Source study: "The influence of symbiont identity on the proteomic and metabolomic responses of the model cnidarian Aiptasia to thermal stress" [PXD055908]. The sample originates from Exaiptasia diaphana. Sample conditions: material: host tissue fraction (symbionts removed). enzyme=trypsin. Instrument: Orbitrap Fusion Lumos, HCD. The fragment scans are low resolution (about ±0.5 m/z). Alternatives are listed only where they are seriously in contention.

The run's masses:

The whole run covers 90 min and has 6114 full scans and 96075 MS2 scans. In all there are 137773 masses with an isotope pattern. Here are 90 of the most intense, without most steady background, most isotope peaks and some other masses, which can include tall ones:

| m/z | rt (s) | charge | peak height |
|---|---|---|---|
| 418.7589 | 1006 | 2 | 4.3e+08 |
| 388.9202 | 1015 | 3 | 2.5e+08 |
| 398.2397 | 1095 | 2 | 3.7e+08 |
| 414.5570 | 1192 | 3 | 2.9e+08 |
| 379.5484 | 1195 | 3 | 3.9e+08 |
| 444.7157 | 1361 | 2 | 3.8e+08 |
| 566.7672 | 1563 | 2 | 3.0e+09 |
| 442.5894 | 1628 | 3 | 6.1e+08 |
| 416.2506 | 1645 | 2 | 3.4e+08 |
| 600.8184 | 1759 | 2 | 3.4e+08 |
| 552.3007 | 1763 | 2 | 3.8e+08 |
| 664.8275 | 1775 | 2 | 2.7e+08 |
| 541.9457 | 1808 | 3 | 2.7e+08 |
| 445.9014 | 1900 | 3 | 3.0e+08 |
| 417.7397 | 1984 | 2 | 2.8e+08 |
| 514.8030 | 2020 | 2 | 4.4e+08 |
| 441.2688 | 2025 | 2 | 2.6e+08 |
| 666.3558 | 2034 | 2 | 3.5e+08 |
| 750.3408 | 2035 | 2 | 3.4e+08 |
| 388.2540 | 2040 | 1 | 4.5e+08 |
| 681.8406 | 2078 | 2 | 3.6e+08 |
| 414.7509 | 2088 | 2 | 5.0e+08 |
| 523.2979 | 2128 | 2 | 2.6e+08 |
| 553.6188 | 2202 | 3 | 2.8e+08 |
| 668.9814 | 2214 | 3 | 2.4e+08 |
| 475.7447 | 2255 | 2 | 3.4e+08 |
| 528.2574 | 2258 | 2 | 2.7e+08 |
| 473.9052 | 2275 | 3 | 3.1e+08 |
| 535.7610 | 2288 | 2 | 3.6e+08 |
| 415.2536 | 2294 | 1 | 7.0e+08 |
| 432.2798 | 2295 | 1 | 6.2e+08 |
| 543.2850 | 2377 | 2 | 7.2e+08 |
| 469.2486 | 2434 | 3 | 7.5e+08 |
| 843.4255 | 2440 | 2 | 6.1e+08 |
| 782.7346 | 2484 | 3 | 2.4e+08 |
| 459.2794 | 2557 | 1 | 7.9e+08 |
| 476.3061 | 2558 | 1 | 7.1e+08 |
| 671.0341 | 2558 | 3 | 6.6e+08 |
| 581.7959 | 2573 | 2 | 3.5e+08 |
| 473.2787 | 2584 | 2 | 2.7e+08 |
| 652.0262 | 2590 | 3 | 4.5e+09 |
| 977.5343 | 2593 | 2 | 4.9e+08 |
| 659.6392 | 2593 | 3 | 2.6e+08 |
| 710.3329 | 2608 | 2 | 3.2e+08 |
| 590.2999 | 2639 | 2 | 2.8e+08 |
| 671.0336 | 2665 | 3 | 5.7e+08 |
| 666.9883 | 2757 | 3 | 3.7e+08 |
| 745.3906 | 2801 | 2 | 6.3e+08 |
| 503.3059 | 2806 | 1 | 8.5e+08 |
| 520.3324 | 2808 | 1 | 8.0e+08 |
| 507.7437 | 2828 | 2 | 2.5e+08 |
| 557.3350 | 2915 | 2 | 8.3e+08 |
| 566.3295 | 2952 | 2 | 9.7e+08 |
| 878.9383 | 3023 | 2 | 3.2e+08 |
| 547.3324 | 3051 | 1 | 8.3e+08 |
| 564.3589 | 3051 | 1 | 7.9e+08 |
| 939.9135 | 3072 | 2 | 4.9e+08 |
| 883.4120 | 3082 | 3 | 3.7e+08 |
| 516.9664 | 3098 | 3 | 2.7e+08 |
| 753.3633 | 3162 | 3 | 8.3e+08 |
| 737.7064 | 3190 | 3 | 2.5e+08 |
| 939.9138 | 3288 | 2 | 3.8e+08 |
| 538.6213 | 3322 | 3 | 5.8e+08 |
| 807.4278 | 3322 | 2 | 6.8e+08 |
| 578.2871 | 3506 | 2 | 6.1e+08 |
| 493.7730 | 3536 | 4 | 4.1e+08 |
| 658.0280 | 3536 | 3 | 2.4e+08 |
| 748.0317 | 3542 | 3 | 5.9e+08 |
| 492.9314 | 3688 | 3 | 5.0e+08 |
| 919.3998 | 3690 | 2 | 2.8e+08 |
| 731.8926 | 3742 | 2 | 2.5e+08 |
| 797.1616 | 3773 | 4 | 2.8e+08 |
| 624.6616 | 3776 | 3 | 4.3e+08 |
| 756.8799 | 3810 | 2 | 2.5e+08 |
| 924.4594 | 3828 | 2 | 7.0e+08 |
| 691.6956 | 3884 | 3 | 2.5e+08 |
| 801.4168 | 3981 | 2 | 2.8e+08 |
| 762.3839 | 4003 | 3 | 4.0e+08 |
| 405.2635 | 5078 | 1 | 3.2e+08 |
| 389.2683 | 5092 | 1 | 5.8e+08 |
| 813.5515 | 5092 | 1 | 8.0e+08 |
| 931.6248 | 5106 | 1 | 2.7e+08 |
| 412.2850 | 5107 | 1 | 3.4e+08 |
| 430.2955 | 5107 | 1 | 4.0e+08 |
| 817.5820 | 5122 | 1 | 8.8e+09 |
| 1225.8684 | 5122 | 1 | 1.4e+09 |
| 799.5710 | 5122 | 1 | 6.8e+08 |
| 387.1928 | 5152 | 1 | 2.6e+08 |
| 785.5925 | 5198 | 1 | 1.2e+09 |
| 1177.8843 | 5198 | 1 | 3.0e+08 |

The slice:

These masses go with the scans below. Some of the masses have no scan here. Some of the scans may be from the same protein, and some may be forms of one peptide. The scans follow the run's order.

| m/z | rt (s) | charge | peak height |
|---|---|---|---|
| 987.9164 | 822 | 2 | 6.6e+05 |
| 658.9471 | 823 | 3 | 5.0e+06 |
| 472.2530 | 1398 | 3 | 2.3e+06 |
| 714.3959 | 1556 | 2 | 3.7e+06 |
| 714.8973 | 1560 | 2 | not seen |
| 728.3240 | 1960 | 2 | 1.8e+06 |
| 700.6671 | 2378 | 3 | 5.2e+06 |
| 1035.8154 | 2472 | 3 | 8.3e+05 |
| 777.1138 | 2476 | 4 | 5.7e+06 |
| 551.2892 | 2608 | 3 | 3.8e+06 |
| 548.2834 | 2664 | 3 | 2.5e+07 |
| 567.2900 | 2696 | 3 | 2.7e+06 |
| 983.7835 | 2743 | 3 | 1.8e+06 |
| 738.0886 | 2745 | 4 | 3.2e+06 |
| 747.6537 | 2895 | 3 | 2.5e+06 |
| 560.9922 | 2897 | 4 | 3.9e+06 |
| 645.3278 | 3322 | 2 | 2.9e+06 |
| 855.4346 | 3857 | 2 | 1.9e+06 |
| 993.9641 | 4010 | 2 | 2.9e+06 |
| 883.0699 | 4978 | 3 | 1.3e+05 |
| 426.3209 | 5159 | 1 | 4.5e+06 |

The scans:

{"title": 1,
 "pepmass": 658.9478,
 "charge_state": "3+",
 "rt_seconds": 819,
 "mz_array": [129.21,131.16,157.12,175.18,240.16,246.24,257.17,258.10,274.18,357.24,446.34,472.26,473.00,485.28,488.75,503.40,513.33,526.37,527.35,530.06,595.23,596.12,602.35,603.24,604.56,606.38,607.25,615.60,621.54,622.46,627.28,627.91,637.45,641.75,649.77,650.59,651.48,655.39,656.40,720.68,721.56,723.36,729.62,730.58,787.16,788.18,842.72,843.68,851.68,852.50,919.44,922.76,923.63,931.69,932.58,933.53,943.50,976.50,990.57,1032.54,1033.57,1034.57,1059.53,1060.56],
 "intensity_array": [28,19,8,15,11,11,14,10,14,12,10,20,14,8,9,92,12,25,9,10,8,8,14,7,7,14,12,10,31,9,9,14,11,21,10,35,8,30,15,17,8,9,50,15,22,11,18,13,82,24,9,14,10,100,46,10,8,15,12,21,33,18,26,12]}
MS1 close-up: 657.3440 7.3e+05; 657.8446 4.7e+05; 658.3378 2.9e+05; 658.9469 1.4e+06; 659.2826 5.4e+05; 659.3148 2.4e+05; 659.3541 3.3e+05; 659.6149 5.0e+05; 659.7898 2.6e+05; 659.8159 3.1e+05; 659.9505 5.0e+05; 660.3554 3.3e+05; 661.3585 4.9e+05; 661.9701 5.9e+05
Potential peptides:
* LC[Carbamidomethyl]EDQRDDC[Carbamidomethyl]KESYTR (confident)
Annotation:
y1-H2O 157.12
y1 175.18
a2 246.24
b2 274.18
y7²⁺ 472.26
y4 526.37
y4 isotope 527.35
y8²⁺ 530.06
y14³⁺ 621.54
y5-H2O 637.45
y5 655.39
y5 isotope 656.40
y11²⁺ 729.62
y12²⁺ 787.16
y13²⁺ 851.68
y14²⁺ 931.69
y7 943.50
b8 1032.54

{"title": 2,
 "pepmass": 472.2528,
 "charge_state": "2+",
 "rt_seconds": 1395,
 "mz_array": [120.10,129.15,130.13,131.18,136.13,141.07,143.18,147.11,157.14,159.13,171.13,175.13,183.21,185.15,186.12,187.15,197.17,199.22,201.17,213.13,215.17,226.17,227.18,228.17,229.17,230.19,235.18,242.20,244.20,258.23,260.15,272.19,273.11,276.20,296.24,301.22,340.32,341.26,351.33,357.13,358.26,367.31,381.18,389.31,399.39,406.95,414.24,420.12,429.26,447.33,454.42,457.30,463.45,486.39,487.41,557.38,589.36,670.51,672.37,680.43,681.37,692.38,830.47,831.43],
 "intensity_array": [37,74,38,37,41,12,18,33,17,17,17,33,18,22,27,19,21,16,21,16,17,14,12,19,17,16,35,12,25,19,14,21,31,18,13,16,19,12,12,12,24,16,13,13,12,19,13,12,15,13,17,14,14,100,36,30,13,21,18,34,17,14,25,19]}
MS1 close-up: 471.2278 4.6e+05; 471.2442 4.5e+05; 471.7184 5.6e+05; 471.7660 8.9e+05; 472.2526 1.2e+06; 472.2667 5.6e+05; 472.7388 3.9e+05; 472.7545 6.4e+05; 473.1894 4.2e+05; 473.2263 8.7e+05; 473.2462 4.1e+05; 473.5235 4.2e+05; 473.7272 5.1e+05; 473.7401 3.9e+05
Potential peptides:
* IGTWGAGPGK (confident)
Annotation:
y1-H2O 129.15
a2 143.18
y1 147.11
imm W 159.13
b2 171.13
y2-H2O 186.12
y5²⁺ 215.17
a3 244.20
b3 272.19
y3 301.22
y4 358.26
y5 429.26
p-H2O²⁺ 463.45
y6 486.39
y6 isotope 487.41
y7 672.37
y9 830.47

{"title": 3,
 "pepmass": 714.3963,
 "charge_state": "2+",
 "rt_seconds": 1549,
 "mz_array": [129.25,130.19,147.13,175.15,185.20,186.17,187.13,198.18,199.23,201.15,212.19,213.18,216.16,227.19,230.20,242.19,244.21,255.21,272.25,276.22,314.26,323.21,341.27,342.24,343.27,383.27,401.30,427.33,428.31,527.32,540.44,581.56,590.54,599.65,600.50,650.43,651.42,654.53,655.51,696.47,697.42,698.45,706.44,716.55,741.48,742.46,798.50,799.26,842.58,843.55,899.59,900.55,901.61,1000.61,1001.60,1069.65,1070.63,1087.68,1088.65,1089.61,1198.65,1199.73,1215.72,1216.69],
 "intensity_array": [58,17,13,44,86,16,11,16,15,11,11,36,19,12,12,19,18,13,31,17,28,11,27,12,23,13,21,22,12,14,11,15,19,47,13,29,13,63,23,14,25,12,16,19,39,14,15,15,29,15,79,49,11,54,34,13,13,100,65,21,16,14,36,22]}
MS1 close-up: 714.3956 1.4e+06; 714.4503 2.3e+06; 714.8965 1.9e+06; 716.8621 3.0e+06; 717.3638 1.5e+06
Potential peptides:
* VIQSTGTSPTLAPR (confident)
Annotation:
y1 175.15
a2 185.20
b2 213.18
y2-NH3 255.21
y2 272.25
b3-H2O 323.21
b3 341.27
y3 343.27
b4 428.31
y6 654.53
y6 isotope 655.51
y7 741.48
y7 isotope 742.46
y8 842.58
y8 isotope 843.55
y9 899.59
y9 isotope 900.55
y10 1000.61
y10 isotope 1001.60
y11-H2O 1069.65
y11 1087.68
y11 isotope 1088.65
y12-NH3 1198.65
y12-NH3 isotope 1199.73
y12 1215.72
y12 isotope 1216.69

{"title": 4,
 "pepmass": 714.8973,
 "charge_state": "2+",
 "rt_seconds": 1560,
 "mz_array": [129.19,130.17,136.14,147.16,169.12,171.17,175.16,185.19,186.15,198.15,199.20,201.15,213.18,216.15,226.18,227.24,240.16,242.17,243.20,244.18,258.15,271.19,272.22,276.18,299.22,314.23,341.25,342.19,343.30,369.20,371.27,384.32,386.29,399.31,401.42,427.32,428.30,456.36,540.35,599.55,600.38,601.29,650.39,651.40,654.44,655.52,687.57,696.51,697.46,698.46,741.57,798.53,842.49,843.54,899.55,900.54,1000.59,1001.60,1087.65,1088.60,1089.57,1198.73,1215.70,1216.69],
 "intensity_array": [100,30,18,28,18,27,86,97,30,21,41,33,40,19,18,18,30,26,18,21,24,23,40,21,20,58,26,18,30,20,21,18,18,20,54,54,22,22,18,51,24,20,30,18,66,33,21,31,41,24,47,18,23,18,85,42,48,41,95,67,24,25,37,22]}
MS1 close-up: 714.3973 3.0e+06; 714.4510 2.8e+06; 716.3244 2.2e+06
Potential peptides:
* VIQSTGTSPTLAPR as its M+1 isotope (confident)
Annotation:
y1 175.16
a2 185.19
b2 213.18
y2 272.22
b3 341.25
y3 343.30
y7²⁺ 371.27
b4 428.30
y4 456.36
y5-NH3 540.35
y6 654.44
y6 isotope 655.52
y7 741.57
y8 842.49
y9 899.55
y9 isotope 900.54
y10 1000.59
y11 1087.65
y11 isotope 1088.60
y12 1215.70
y12 isotope 1216.69

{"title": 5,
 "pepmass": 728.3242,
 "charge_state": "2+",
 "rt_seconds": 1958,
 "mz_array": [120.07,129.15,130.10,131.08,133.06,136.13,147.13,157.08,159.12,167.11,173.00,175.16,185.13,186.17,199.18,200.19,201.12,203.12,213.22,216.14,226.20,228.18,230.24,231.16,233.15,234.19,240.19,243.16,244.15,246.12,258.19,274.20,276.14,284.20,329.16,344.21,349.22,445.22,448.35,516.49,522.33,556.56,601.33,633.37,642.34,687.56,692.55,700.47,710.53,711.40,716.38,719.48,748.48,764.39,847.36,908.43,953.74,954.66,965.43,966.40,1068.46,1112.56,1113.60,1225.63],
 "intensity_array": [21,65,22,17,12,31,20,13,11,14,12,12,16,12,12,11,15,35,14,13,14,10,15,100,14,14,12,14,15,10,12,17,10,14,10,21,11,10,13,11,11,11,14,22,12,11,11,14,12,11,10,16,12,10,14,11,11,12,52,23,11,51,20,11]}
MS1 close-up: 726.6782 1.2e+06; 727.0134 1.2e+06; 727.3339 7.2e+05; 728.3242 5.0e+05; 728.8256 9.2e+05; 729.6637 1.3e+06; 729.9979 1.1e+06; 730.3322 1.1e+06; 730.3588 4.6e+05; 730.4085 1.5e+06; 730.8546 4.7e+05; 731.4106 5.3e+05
Potential peptides:
* TEIFGC[Carbamidomethyl]DGQVDSK (confident)
Annotation:
imm F 120.07
y1-H2O 129.15
y1 147.13
a2 203.12
b2-H2O 213.22
y2-H2O 216.14
b2 231.16
y2 234.19
b3 344.21
y3 349.22
y4 448.35
y6 633.37
p-H2O²⁺ 719.48
y7 748.48
y8 908.43
y9 965.43
y9 isotope 966.40
y10 1112.56
y10 isotope 1113.60
y11 1225.63

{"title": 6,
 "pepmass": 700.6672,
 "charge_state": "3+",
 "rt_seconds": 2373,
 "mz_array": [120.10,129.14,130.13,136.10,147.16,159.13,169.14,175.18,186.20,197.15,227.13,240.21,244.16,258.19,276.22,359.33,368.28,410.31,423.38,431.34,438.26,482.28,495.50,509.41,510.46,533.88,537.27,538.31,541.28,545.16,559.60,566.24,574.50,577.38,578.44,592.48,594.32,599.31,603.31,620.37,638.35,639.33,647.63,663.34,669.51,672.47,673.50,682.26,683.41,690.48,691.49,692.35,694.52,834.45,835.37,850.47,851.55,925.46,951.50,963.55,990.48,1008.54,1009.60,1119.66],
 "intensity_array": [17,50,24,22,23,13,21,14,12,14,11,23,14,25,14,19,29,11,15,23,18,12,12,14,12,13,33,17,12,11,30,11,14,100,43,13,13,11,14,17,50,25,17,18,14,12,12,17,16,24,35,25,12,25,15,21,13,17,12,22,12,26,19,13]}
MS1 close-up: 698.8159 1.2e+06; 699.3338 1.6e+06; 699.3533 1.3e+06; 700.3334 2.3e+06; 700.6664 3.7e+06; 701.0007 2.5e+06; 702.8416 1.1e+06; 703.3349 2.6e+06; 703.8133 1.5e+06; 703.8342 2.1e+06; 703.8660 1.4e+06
Potential peptides:
* GDQHVTPVEQGTC[Carbamidomethyl]LPGFEK as its M+1 isotope (confident)
Annotation:
imm F 120.10
y1-H2O 129.14
y1 147.16
y2-H2O 258.19
y2 276.22
b7²⁺ 368.28
y3 423.38
b4 438.26
b9²⁺ 482.28
b5 537.27
y5 577.38
y5 isotope 578.44
b6-H2O 620.37
b6 638.35
b6 isotope 639.33
y6-H2O 672.47
y6 690.48
p-H2O³⁺ 694.52
b8 834.45
b8 isotope 835.37
y7 850.47
y7 isotope 851.55
y8 951.50
b9 963.55
y9 1008.54
y9 isotope 1009.60

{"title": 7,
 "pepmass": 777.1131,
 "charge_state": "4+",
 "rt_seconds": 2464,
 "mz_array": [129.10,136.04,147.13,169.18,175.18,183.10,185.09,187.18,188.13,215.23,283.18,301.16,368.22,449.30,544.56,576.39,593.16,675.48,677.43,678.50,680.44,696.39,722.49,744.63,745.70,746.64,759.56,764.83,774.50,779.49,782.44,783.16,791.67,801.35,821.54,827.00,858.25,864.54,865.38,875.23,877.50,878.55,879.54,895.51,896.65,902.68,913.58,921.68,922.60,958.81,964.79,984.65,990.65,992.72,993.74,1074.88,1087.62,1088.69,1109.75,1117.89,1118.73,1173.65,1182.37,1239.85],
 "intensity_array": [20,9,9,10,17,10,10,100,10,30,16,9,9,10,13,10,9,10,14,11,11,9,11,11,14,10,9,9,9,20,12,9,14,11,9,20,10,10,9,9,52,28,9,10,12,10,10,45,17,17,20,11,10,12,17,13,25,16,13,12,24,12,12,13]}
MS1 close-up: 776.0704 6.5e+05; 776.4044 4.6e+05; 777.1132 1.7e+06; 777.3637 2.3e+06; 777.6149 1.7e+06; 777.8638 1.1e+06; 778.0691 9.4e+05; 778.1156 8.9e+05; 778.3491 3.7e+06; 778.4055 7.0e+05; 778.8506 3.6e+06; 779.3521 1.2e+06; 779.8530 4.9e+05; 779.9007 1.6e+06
Potential peptides:
* DVEGNLDQSYC[Carbamidomethyl]EDHKNNPIVTTLC[Carbamidomethyl]KR (confident)
Annotation:
imm Y 136.04
y1 175.18
a2 187.18
b2 215.23
y9²⁺ 544.56
y4 576.39
y5 677.43
y12²⁺ 722.49
y7 877.50
y7 isotope 878.55
y23³⁺ 921.68
y24³⁺ 964.79
y8 990.65
y17²⁺ 1074.88
y9 1087.62
y9 isotope 1088.69
y19²⁺ 1182.37
y20²⁺ 1239.85

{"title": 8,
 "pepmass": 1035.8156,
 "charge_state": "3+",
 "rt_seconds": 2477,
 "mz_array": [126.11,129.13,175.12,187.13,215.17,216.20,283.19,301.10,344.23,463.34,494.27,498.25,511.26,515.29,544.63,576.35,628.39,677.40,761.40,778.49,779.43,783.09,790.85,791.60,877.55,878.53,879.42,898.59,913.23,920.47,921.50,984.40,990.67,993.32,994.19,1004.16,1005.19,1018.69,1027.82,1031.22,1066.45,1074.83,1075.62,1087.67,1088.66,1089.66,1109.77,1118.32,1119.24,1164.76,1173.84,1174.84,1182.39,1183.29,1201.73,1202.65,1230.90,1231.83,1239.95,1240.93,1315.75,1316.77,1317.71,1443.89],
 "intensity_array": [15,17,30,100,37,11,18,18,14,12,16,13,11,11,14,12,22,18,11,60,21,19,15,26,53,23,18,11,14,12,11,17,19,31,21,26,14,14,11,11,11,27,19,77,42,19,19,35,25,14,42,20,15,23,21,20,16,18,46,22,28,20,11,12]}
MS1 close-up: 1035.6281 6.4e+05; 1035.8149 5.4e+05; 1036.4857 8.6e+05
The same neutral mass as scan 7, in a different charge state and at about the same time. The peaks in common include scan 7's y5, y7, y8, y9, y9²⁺, y17²⁺, y19²⁺ and y20²⁺.
Potential peptides:
* DVEGNLDQSYC[Carbamidomethyl]EDHKNNPIVTTLC[Carbamidomethyl]KR (confident)
Annotation:
y1 175.12
a2 187.13
b2 215.17
b3 344.23
y3 463.34
b5-NH3 498.25
b5 515.29
y9²⁺ 544.63
y4 576.35
b6 628.39
y5 677.40
y6 778.49
y6 isotope 779.43
y13²⁺ 790.85
y7 877.55
y7 isotope 878.53
y15²⁺ 913.23
y8 990.67
y16²⁺ 993.32
y17²⁺ 1074.83
y9 1087.67
y9 isotope 1088.66
y18²⁺ 1118.32
b20²⁺ 1164.76
y19²⁺ 1182.39
y10 1201.73
y10 isotope 1202.65
y20²⁺ 1239.95
y11 1315.75
y11 isotope 1316.77
y12 1443.89

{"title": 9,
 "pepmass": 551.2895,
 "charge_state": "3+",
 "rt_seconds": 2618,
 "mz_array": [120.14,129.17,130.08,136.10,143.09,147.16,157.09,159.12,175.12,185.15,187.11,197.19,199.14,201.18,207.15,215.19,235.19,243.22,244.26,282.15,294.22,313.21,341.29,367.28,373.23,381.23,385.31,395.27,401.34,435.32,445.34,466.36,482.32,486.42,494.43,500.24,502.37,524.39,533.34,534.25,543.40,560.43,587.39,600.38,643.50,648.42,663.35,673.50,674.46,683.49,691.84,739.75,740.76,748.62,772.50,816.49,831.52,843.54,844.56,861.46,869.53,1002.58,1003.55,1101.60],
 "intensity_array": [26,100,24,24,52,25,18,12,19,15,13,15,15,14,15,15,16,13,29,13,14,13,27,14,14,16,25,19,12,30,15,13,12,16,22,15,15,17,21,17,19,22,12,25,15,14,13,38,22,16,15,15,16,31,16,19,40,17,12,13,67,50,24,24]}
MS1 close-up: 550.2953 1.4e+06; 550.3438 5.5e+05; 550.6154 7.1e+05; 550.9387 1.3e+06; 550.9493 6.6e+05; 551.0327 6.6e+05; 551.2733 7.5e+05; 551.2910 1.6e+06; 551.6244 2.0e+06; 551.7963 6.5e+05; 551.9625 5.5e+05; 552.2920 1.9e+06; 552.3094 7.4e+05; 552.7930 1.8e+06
Potential peptides:
* GVLSGHVWTDNTPLR (confident)
Annotation:
a2 129.17
b2 157.09
imm W 159.12
y1 175.12
y3-H2O 367.28
y3 385.31
y4 486.42
b6-H2O 533.34
y5 600.38
y11²⁺ 648.42
y12²⁺ 691.84
y13²⁺ 748.62
y7 816.49
y8 1002.58
y8 isotope 1003.55
y9 1101.60

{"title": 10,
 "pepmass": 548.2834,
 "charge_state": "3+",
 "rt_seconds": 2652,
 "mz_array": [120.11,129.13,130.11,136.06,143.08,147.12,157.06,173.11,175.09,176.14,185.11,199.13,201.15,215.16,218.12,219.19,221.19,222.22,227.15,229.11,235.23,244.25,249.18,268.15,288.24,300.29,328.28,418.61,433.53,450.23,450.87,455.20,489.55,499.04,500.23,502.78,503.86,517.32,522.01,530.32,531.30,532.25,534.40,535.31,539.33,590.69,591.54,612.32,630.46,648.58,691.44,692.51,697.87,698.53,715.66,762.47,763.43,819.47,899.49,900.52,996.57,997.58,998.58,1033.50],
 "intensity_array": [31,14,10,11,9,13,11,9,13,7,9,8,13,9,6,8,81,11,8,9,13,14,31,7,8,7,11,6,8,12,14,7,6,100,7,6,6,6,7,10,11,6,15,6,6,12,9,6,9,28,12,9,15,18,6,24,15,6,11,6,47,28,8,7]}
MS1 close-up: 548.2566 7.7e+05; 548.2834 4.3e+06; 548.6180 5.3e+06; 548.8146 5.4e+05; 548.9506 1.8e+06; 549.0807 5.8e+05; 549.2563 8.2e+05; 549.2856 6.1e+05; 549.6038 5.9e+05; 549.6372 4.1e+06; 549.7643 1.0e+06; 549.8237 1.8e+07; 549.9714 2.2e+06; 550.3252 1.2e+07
Potential peptides:
* TFVDLAPHAC[Carbamidomethyl]SGLVR (confident)
Annotation:
imm F 120.11
y1-H2O 157.06
y1 175.09
a2 221.19
b2 249.18
y8²⁺ 450.23
y9²⁺ 499.04
y5 531.30
y10²⁺ 534.40
y12²⁺ 648.58
y6 691.44
y13²⁺ 697.87
y7 762.47
y7 isotope 763.43
y8 899.49
y8 isotope 900.52
y9 996.57
y9 isotope 997.58

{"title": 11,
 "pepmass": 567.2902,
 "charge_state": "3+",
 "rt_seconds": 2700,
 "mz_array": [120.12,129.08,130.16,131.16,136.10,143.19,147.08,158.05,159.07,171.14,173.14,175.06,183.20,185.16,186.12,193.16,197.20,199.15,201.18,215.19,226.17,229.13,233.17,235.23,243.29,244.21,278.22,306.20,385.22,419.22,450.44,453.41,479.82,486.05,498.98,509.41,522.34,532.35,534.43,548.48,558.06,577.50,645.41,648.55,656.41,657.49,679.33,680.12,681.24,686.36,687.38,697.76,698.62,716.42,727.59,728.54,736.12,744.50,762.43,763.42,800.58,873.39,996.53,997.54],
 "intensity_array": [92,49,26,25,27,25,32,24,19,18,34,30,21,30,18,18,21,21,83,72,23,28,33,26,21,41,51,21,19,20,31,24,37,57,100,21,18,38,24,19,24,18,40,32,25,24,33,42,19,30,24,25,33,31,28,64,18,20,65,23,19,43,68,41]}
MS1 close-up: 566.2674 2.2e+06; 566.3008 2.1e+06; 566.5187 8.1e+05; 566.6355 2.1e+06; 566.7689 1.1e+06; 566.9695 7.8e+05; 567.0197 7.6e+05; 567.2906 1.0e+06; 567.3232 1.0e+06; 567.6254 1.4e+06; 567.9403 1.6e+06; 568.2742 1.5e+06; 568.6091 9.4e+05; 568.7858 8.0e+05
Relative to scan 10, this peptide measures about 57.02 Da heavier. Shared peaks include scan 10's y1, y7, y8²⁺, y9, y9²⁺, y10²⁺, y12²⁺ and y13²⁺. Shifted by that mass: that scan's b2 to 306.20.
Potential peptides:
* [Carbamidomethyl]-TFVDLAPHAC[Carbamidomethyl]SGLVR (likely)
Annotation:
imm F 120.12
y1-NH3 158.05
y1 175.06
a2 278.22
b2 306.20
y8²⁺ 450.44
y9²⁺ 498.98
y10²⁺ 534.43
y12²⁺ 648.55
b6-H2O 686.36
y13²⁺ 697.76
y7 762.43
y9 996.53
y9 isotope 997.54

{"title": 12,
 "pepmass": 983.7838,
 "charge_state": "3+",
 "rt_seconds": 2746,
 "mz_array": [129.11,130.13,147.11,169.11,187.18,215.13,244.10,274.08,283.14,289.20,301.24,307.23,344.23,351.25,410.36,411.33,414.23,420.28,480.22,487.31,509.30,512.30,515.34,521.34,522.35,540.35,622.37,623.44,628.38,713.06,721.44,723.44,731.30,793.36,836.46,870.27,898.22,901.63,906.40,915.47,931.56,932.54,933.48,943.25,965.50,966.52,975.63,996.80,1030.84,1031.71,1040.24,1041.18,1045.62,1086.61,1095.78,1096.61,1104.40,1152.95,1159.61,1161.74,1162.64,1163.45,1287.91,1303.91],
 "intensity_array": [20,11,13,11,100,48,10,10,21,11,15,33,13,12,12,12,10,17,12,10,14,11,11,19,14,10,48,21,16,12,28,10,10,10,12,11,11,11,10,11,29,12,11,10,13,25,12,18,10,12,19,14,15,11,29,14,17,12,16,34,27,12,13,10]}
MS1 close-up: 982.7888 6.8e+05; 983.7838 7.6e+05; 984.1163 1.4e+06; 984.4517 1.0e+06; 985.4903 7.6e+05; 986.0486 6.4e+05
Against scan 7, this peptide measures about 156.09 Da lighter. Shared peaks include that scan's b2. Shifted by that mass, divided by the ion's charge: that scan's y4 to 420.28 (y3 here), y5 to 521.34 (y4 here), y7 to 721.44 (y6 here), y9 to 931.56 (y8 here), y17²⁺ to 996.80 (y16²⁺ here).
Potential peptides:
* DVEGNLDQSYC[Carbamidomethyl]EDHKNNPIVTTLC[Carbamidomethyl]K (confident)
Annotation:
y1-H2O 129.11
y1 147.11
a2 187.18
b2 215.13
y2-H2O 289.20
y2 307.23
b3 344.23
y3 420.28
b5 515.34
y4 521.34
y5 622.37
y5 isotope 623.44
b6 628.38
y12²⁺ 713.06
y6 721.44
y8 931.56
y8 isotope 932.54
y16²⁺ 996.80
y17²⁺ 1040.24
y9 1045.62
y18²⁺ or b10-NH3 1104.40
y10 1159.61
y19²⁺ 1161.74
y22²⁺ 1303.91

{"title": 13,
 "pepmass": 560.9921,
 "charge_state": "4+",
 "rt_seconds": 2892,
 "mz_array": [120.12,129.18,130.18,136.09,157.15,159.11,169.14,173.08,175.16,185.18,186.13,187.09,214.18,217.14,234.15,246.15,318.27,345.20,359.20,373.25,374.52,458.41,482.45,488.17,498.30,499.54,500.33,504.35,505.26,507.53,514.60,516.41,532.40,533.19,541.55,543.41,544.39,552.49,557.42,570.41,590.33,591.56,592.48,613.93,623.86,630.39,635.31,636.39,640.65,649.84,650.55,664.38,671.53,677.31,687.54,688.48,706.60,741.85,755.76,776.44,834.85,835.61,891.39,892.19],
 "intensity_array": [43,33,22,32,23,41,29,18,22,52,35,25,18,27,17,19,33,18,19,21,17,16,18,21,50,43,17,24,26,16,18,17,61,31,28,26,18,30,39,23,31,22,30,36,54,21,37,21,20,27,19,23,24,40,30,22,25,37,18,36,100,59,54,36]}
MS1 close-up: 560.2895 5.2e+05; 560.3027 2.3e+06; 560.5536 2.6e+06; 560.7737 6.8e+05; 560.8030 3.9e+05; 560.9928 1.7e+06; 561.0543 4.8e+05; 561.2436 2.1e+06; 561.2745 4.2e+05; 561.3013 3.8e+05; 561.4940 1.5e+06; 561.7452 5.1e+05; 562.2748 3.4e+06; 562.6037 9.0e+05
Potential peptides:
* DPC[Carbamidomethyl]TEQHFLDYSLHYC[Carbamidomethyl]R (confident)
Annotation:
imm F 120.12
imm Y 136.09
y1-H2O 157.15
y1 175.16
a2 185.18
a3 345.20
b3 373.25
y3 498.30
y8²⁺ 557.42
y13³⁺ 590.33
y9²⁺ 613.93
y14³⁺ 623.86
y4 635.31
y15³⁺ 677.31
y10²⁺ 687.54

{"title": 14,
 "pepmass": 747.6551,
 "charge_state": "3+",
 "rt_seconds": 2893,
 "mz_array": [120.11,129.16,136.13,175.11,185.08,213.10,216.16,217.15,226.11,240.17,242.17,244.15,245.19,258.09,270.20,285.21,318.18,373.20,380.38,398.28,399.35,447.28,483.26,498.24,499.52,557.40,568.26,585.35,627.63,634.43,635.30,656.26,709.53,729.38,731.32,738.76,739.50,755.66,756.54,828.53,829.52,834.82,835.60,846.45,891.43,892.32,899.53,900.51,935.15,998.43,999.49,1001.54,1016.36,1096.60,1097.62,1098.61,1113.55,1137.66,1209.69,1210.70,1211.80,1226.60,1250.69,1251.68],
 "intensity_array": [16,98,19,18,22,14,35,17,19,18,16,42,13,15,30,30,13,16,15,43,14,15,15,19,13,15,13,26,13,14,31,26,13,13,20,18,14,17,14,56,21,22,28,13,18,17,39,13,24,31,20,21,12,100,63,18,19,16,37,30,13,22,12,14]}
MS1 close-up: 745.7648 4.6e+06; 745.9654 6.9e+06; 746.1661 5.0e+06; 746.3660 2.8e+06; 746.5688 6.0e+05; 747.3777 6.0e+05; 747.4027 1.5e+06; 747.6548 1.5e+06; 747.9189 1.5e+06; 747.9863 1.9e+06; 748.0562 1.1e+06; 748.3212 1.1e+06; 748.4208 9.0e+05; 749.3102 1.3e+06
Same neutral mass as scan 13, in a different charge state and at about the same time. The peaks in common include scan 13's b3, y1, y3, y4 and y8²⁺.
Potential peptides:
* DPC[Carbamidomethyl]TEQHFLDYSLHYC[Carbamidomethyl]R (confident)
Annotation:
imm F 120.11
imm Y 136.13
y1 175.11
a2 185.08
b2 213.10
y2-NH3 or y4²⁺ 318.18
b3 373.20
y3 498.24
y8²⁺ 557.40
y4 635.30
y16³⁺ 709.53
b6 731.32
y14²⁺ 935.15
y7 998.43
y7 isotope 999.49
y8 1113.55
y9 1226.60

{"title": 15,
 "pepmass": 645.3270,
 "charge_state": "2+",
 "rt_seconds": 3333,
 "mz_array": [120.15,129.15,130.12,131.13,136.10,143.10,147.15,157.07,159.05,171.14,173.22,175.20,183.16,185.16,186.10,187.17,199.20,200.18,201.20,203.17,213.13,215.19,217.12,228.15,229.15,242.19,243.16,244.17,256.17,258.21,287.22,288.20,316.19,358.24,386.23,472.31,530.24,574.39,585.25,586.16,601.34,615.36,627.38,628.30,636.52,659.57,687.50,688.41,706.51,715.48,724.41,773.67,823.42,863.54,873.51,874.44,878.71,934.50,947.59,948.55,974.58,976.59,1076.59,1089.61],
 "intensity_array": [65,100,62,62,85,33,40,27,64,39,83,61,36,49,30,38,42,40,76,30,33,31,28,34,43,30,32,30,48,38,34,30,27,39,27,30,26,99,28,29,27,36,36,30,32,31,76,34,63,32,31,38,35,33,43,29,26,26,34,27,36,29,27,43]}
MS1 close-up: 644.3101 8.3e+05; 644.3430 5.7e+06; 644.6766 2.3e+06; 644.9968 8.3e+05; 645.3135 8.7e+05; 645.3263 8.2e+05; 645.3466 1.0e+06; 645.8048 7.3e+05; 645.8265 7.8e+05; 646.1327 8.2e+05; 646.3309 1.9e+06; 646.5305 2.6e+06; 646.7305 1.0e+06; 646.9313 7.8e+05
Potential peptides:
* SLDTWIGLNDR (confident)
Annotation:
imm W 159.05
a2 173.22
y1 175.20
b2-H2O 183.16
b2 201.20
b3 316.19
y3-H2O 386.23
y5 574.39
b5-H2O 585.25
p-H2O²⁺ 636.52
y6 687.50
y6 isotope 688.41
y7 873.51
y7 isotope 874.44
y8 974.58
y9 1089.61

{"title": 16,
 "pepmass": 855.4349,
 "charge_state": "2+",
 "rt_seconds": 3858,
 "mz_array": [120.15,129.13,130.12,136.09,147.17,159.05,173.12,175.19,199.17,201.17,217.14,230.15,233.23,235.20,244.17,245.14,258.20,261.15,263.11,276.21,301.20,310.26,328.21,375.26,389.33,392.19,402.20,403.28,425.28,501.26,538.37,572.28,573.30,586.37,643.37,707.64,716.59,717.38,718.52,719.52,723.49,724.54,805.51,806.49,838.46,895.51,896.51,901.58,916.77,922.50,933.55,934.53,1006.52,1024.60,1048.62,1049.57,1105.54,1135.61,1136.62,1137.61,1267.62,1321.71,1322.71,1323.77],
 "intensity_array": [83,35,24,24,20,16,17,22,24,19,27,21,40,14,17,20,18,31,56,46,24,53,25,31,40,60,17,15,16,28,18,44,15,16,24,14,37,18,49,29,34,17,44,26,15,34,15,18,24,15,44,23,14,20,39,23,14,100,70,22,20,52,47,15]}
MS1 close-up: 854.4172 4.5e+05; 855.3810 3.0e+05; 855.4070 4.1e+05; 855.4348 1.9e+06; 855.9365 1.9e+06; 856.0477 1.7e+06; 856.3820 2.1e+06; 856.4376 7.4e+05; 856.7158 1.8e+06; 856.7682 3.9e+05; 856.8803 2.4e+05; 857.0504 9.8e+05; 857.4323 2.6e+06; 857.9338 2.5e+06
Potential peptides:
* LFQWSDQSPFVVTR (confident)
Annotation:
imm F 120.15
imm W 159.05
y1 175.19
a2 233.23
b2-NH3 244.17
y2-H2O 258.20
b2 261.15
y2 276.21
y3 375.26
b3 389.33
y6 718.52
y6 isotope 719.52
y7 805.51
y7 isotope 806.49
y8 933.55
y8 isotope 934.53
y9 1048.62
y9 isotope 1049.57
y10 1135.61
y10 isotope 1136.62
y11 1321.71
y11 isotope 1322.71

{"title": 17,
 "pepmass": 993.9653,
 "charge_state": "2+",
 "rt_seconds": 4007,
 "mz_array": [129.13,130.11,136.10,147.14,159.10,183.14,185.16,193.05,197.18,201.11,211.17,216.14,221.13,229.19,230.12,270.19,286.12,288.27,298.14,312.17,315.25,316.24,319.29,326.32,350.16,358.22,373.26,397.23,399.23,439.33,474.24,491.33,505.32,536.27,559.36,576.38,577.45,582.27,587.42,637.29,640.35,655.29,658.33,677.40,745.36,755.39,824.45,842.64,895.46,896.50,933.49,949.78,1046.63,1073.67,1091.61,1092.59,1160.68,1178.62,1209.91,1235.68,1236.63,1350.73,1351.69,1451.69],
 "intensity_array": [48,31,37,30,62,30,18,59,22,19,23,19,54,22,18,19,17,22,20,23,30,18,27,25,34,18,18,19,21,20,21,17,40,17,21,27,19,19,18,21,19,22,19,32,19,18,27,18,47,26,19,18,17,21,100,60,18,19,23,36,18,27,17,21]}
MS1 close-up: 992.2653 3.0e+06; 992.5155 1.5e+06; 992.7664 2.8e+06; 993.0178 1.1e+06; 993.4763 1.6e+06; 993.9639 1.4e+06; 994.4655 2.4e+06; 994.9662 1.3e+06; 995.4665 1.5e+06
Potential peptides:
* GYEWTDGSPVAFTAWATK (confident)
Annotation:
y1-H2O 129.13
imm Y 136.10
y1 147.14
imm W 159.10
a2 193.05
b2 221.13
y3 319.29
b3 350.16
y4 505.32
b4 536.27
y5-NH3 559.36
y5 576.38
b5 637.29
y6 677.40
y7 824.45
y8 895.46
y10-H2O 1073.67
y10 1091.61
y11-H2O 1160.68
y11 1178.62
y12 1235.68
y12 isotope 1236.63
y13 1350.73
y13 isotope 1351.69
y14 1451.69

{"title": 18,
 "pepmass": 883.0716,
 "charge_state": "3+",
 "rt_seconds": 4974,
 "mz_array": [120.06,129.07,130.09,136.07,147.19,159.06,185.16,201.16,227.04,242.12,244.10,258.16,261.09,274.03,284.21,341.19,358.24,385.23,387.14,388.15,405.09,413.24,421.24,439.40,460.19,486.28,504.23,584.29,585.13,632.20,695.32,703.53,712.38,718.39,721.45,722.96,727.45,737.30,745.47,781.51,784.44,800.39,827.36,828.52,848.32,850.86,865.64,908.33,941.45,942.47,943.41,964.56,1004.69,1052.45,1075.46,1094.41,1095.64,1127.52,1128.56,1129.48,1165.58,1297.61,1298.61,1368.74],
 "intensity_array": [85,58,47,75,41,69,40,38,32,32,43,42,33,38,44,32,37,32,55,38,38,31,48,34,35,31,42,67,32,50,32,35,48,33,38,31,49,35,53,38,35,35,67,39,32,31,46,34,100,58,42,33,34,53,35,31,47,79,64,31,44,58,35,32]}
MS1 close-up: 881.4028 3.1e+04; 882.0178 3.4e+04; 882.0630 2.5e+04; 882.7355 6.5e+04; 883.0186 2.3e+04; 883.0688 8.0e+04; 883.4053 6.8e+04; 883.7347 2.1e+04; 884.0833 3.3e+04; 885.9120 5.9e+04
Potential peptides:
* EDC[Carbamidomethyl]VQIYSGLLAGLWNDQYC[Carbamidomethyl]NK as its M+1 isotope (confident)
Annotation:
imm Y 136.07
y1 147.19
imm W 159.06
y2 261.09
b3-H2O 387.14
b3 405.09
y3 421.24
b4 504.23
y4 584.29
y4 isotope 585.13
b5 632.20
y5 712.38
y6 827.36
y6 isotope 828.52
y7 941.45
y7 isotope 942.47
b9 1052.45
y8 1127.52
y8 isotope 1128.56
b10 1165.58
y10 1297.61
y10 isotope 1298.61
y11 1368.74

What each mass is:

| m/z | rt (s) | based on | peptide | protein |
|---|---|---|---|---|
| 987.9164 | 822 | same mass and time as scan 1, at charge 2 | LC[Carbamidomethyl]EDQRDDC[Carbamidomethyl]KESYTR | ShKT domain-containing protein (A0A913WYN1) |
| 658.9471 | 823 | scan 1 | LC[Carbamidomethyl]EDQRDDC[Carbamidomethyl]KESYTR | ShKT domain-containing protein (A0A913WYN1) |
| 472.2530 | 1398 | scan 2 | IGTWGAGPGK | Macrophage mannose receptor 1-like (A0A913YKT3) |
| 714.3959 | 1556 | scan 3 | VIQSTGTSPTLAPR | Macrophage mannose receptor 1-like (A0A913YKT3) |
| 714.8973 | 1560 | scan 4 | VIQSTGTSPTLAPR as its M+1 isotope | Macrophage mannose receptor 1-like (A0A913YKT3) |
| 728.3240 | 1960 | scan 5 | TEIFGC[Carbamidomethyl]DGQVDSK | Macrophage mannose receptor 1-like (A0A913YKT3) |
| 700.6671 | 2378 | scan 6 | GDQHVTPVEQGTC[Carbamidomethyl]LPGFEK as its M+1 isotope | Macrophage mannose receptor 1-like (A0A913YKT3) |
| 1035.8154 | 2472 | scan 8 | DVEGNLDQSYC[Carbamidomethyl]EDHKNNPIVTTLC[Carbamidomethyl]KR | ShKT domain-containing protein (A0A913WYN1) |
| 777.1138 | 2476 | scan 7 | DVEGNLDQSYC[Carbamidomethyl]EDHKNNPIVTTLC[Carbamidomethyl]KR | ShKT domain-containing protein (A0A913WYN1) |
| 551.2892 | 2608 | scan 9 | GVLSGHVWTDNTPLR | Macrophage mannose receptor 1-like (A0A913YKT3) |
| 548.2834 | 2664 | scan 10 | TFVDLAPHAC[Carbamidomethyl]SGLVR | ShKT domain-containing protein (A0A913WYN1) |
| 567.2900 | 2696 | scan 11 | [Carbamidomethyl]-TFVDLAPHAC[Carbamidomethyl]SGLVR (uncertain) | ShKT domain-containing protein (A0A913WYN1), if the peptide is right |
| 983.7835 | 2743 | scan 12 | DVEGNLDQSYC[Carbamidomethyl]EDHKNNPIVTTLC[Carbamidomethyl]K | ShKT domain-containing protein (A0A913WYN1) |
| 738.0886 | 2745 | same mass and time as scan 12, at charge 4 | DVEGNLDQSYC[Carbamidomethyl]EDHKNNPIVTTLC[Carbamidomethyl]K | ShKT domain-containing protein (A0A913WYN1) |
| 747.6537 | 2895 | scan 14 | DPC[Carbamidomethyl]TEQHFLDYSLHYC[Carbamidomethyl]R | ShKT domain-containing protein (A0A913WYN1) |
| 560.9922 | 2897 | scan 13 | DPC[Carbamidomethyl]TEQHFLDYSLHYC[Carbamidomethyl]R | ShKT domain-containing protein (A0A913WYN1) |
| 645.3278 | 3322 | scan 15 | SLDTWIGLNDR | Macrophage mannose receptor 1-like (A0A913YKT3) |
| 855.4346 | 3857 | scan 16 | LFQWSDQSPFVVTR | Macrophage mannose receptor 1-like (A0A913YKT3) |
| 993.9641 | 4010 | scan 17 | GYEWTDGSPVAFTAWATK | Macrophage mannose receptor 1-like (A0A913YKT3) |
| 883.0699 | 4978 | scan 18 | EDC[Carbamidomethyl]VQIYSGLLAGLWNDQYC[Carbamidomethyl]NK as its M+1 isotope | Macrophage mannose receptor 1-like (A0A913YKT3) |
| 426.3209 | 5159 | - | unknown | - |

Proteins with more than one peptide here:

- Scans 1, 7, 8, 10, 12, 13 and 14: 5 peptides of ShKT domain-containing protein (A0A913WYN1). These scans cover residues 53-93, 111-125 and 133-149 of its 157 residues. Scan 11 may belong here too.
- Scans 2, 3, 4, 5, 6, 9, 15, 16, 17 and 18: 9 peptides of Macrophage mannose receptor 1-like (A0A913YKT3). These scans cover residues 274-295, 596-608, 685-698, 1107-1120, 1426-1451, 1954-1972, 2039-2056 and 2260-2269 of its 2598 residues.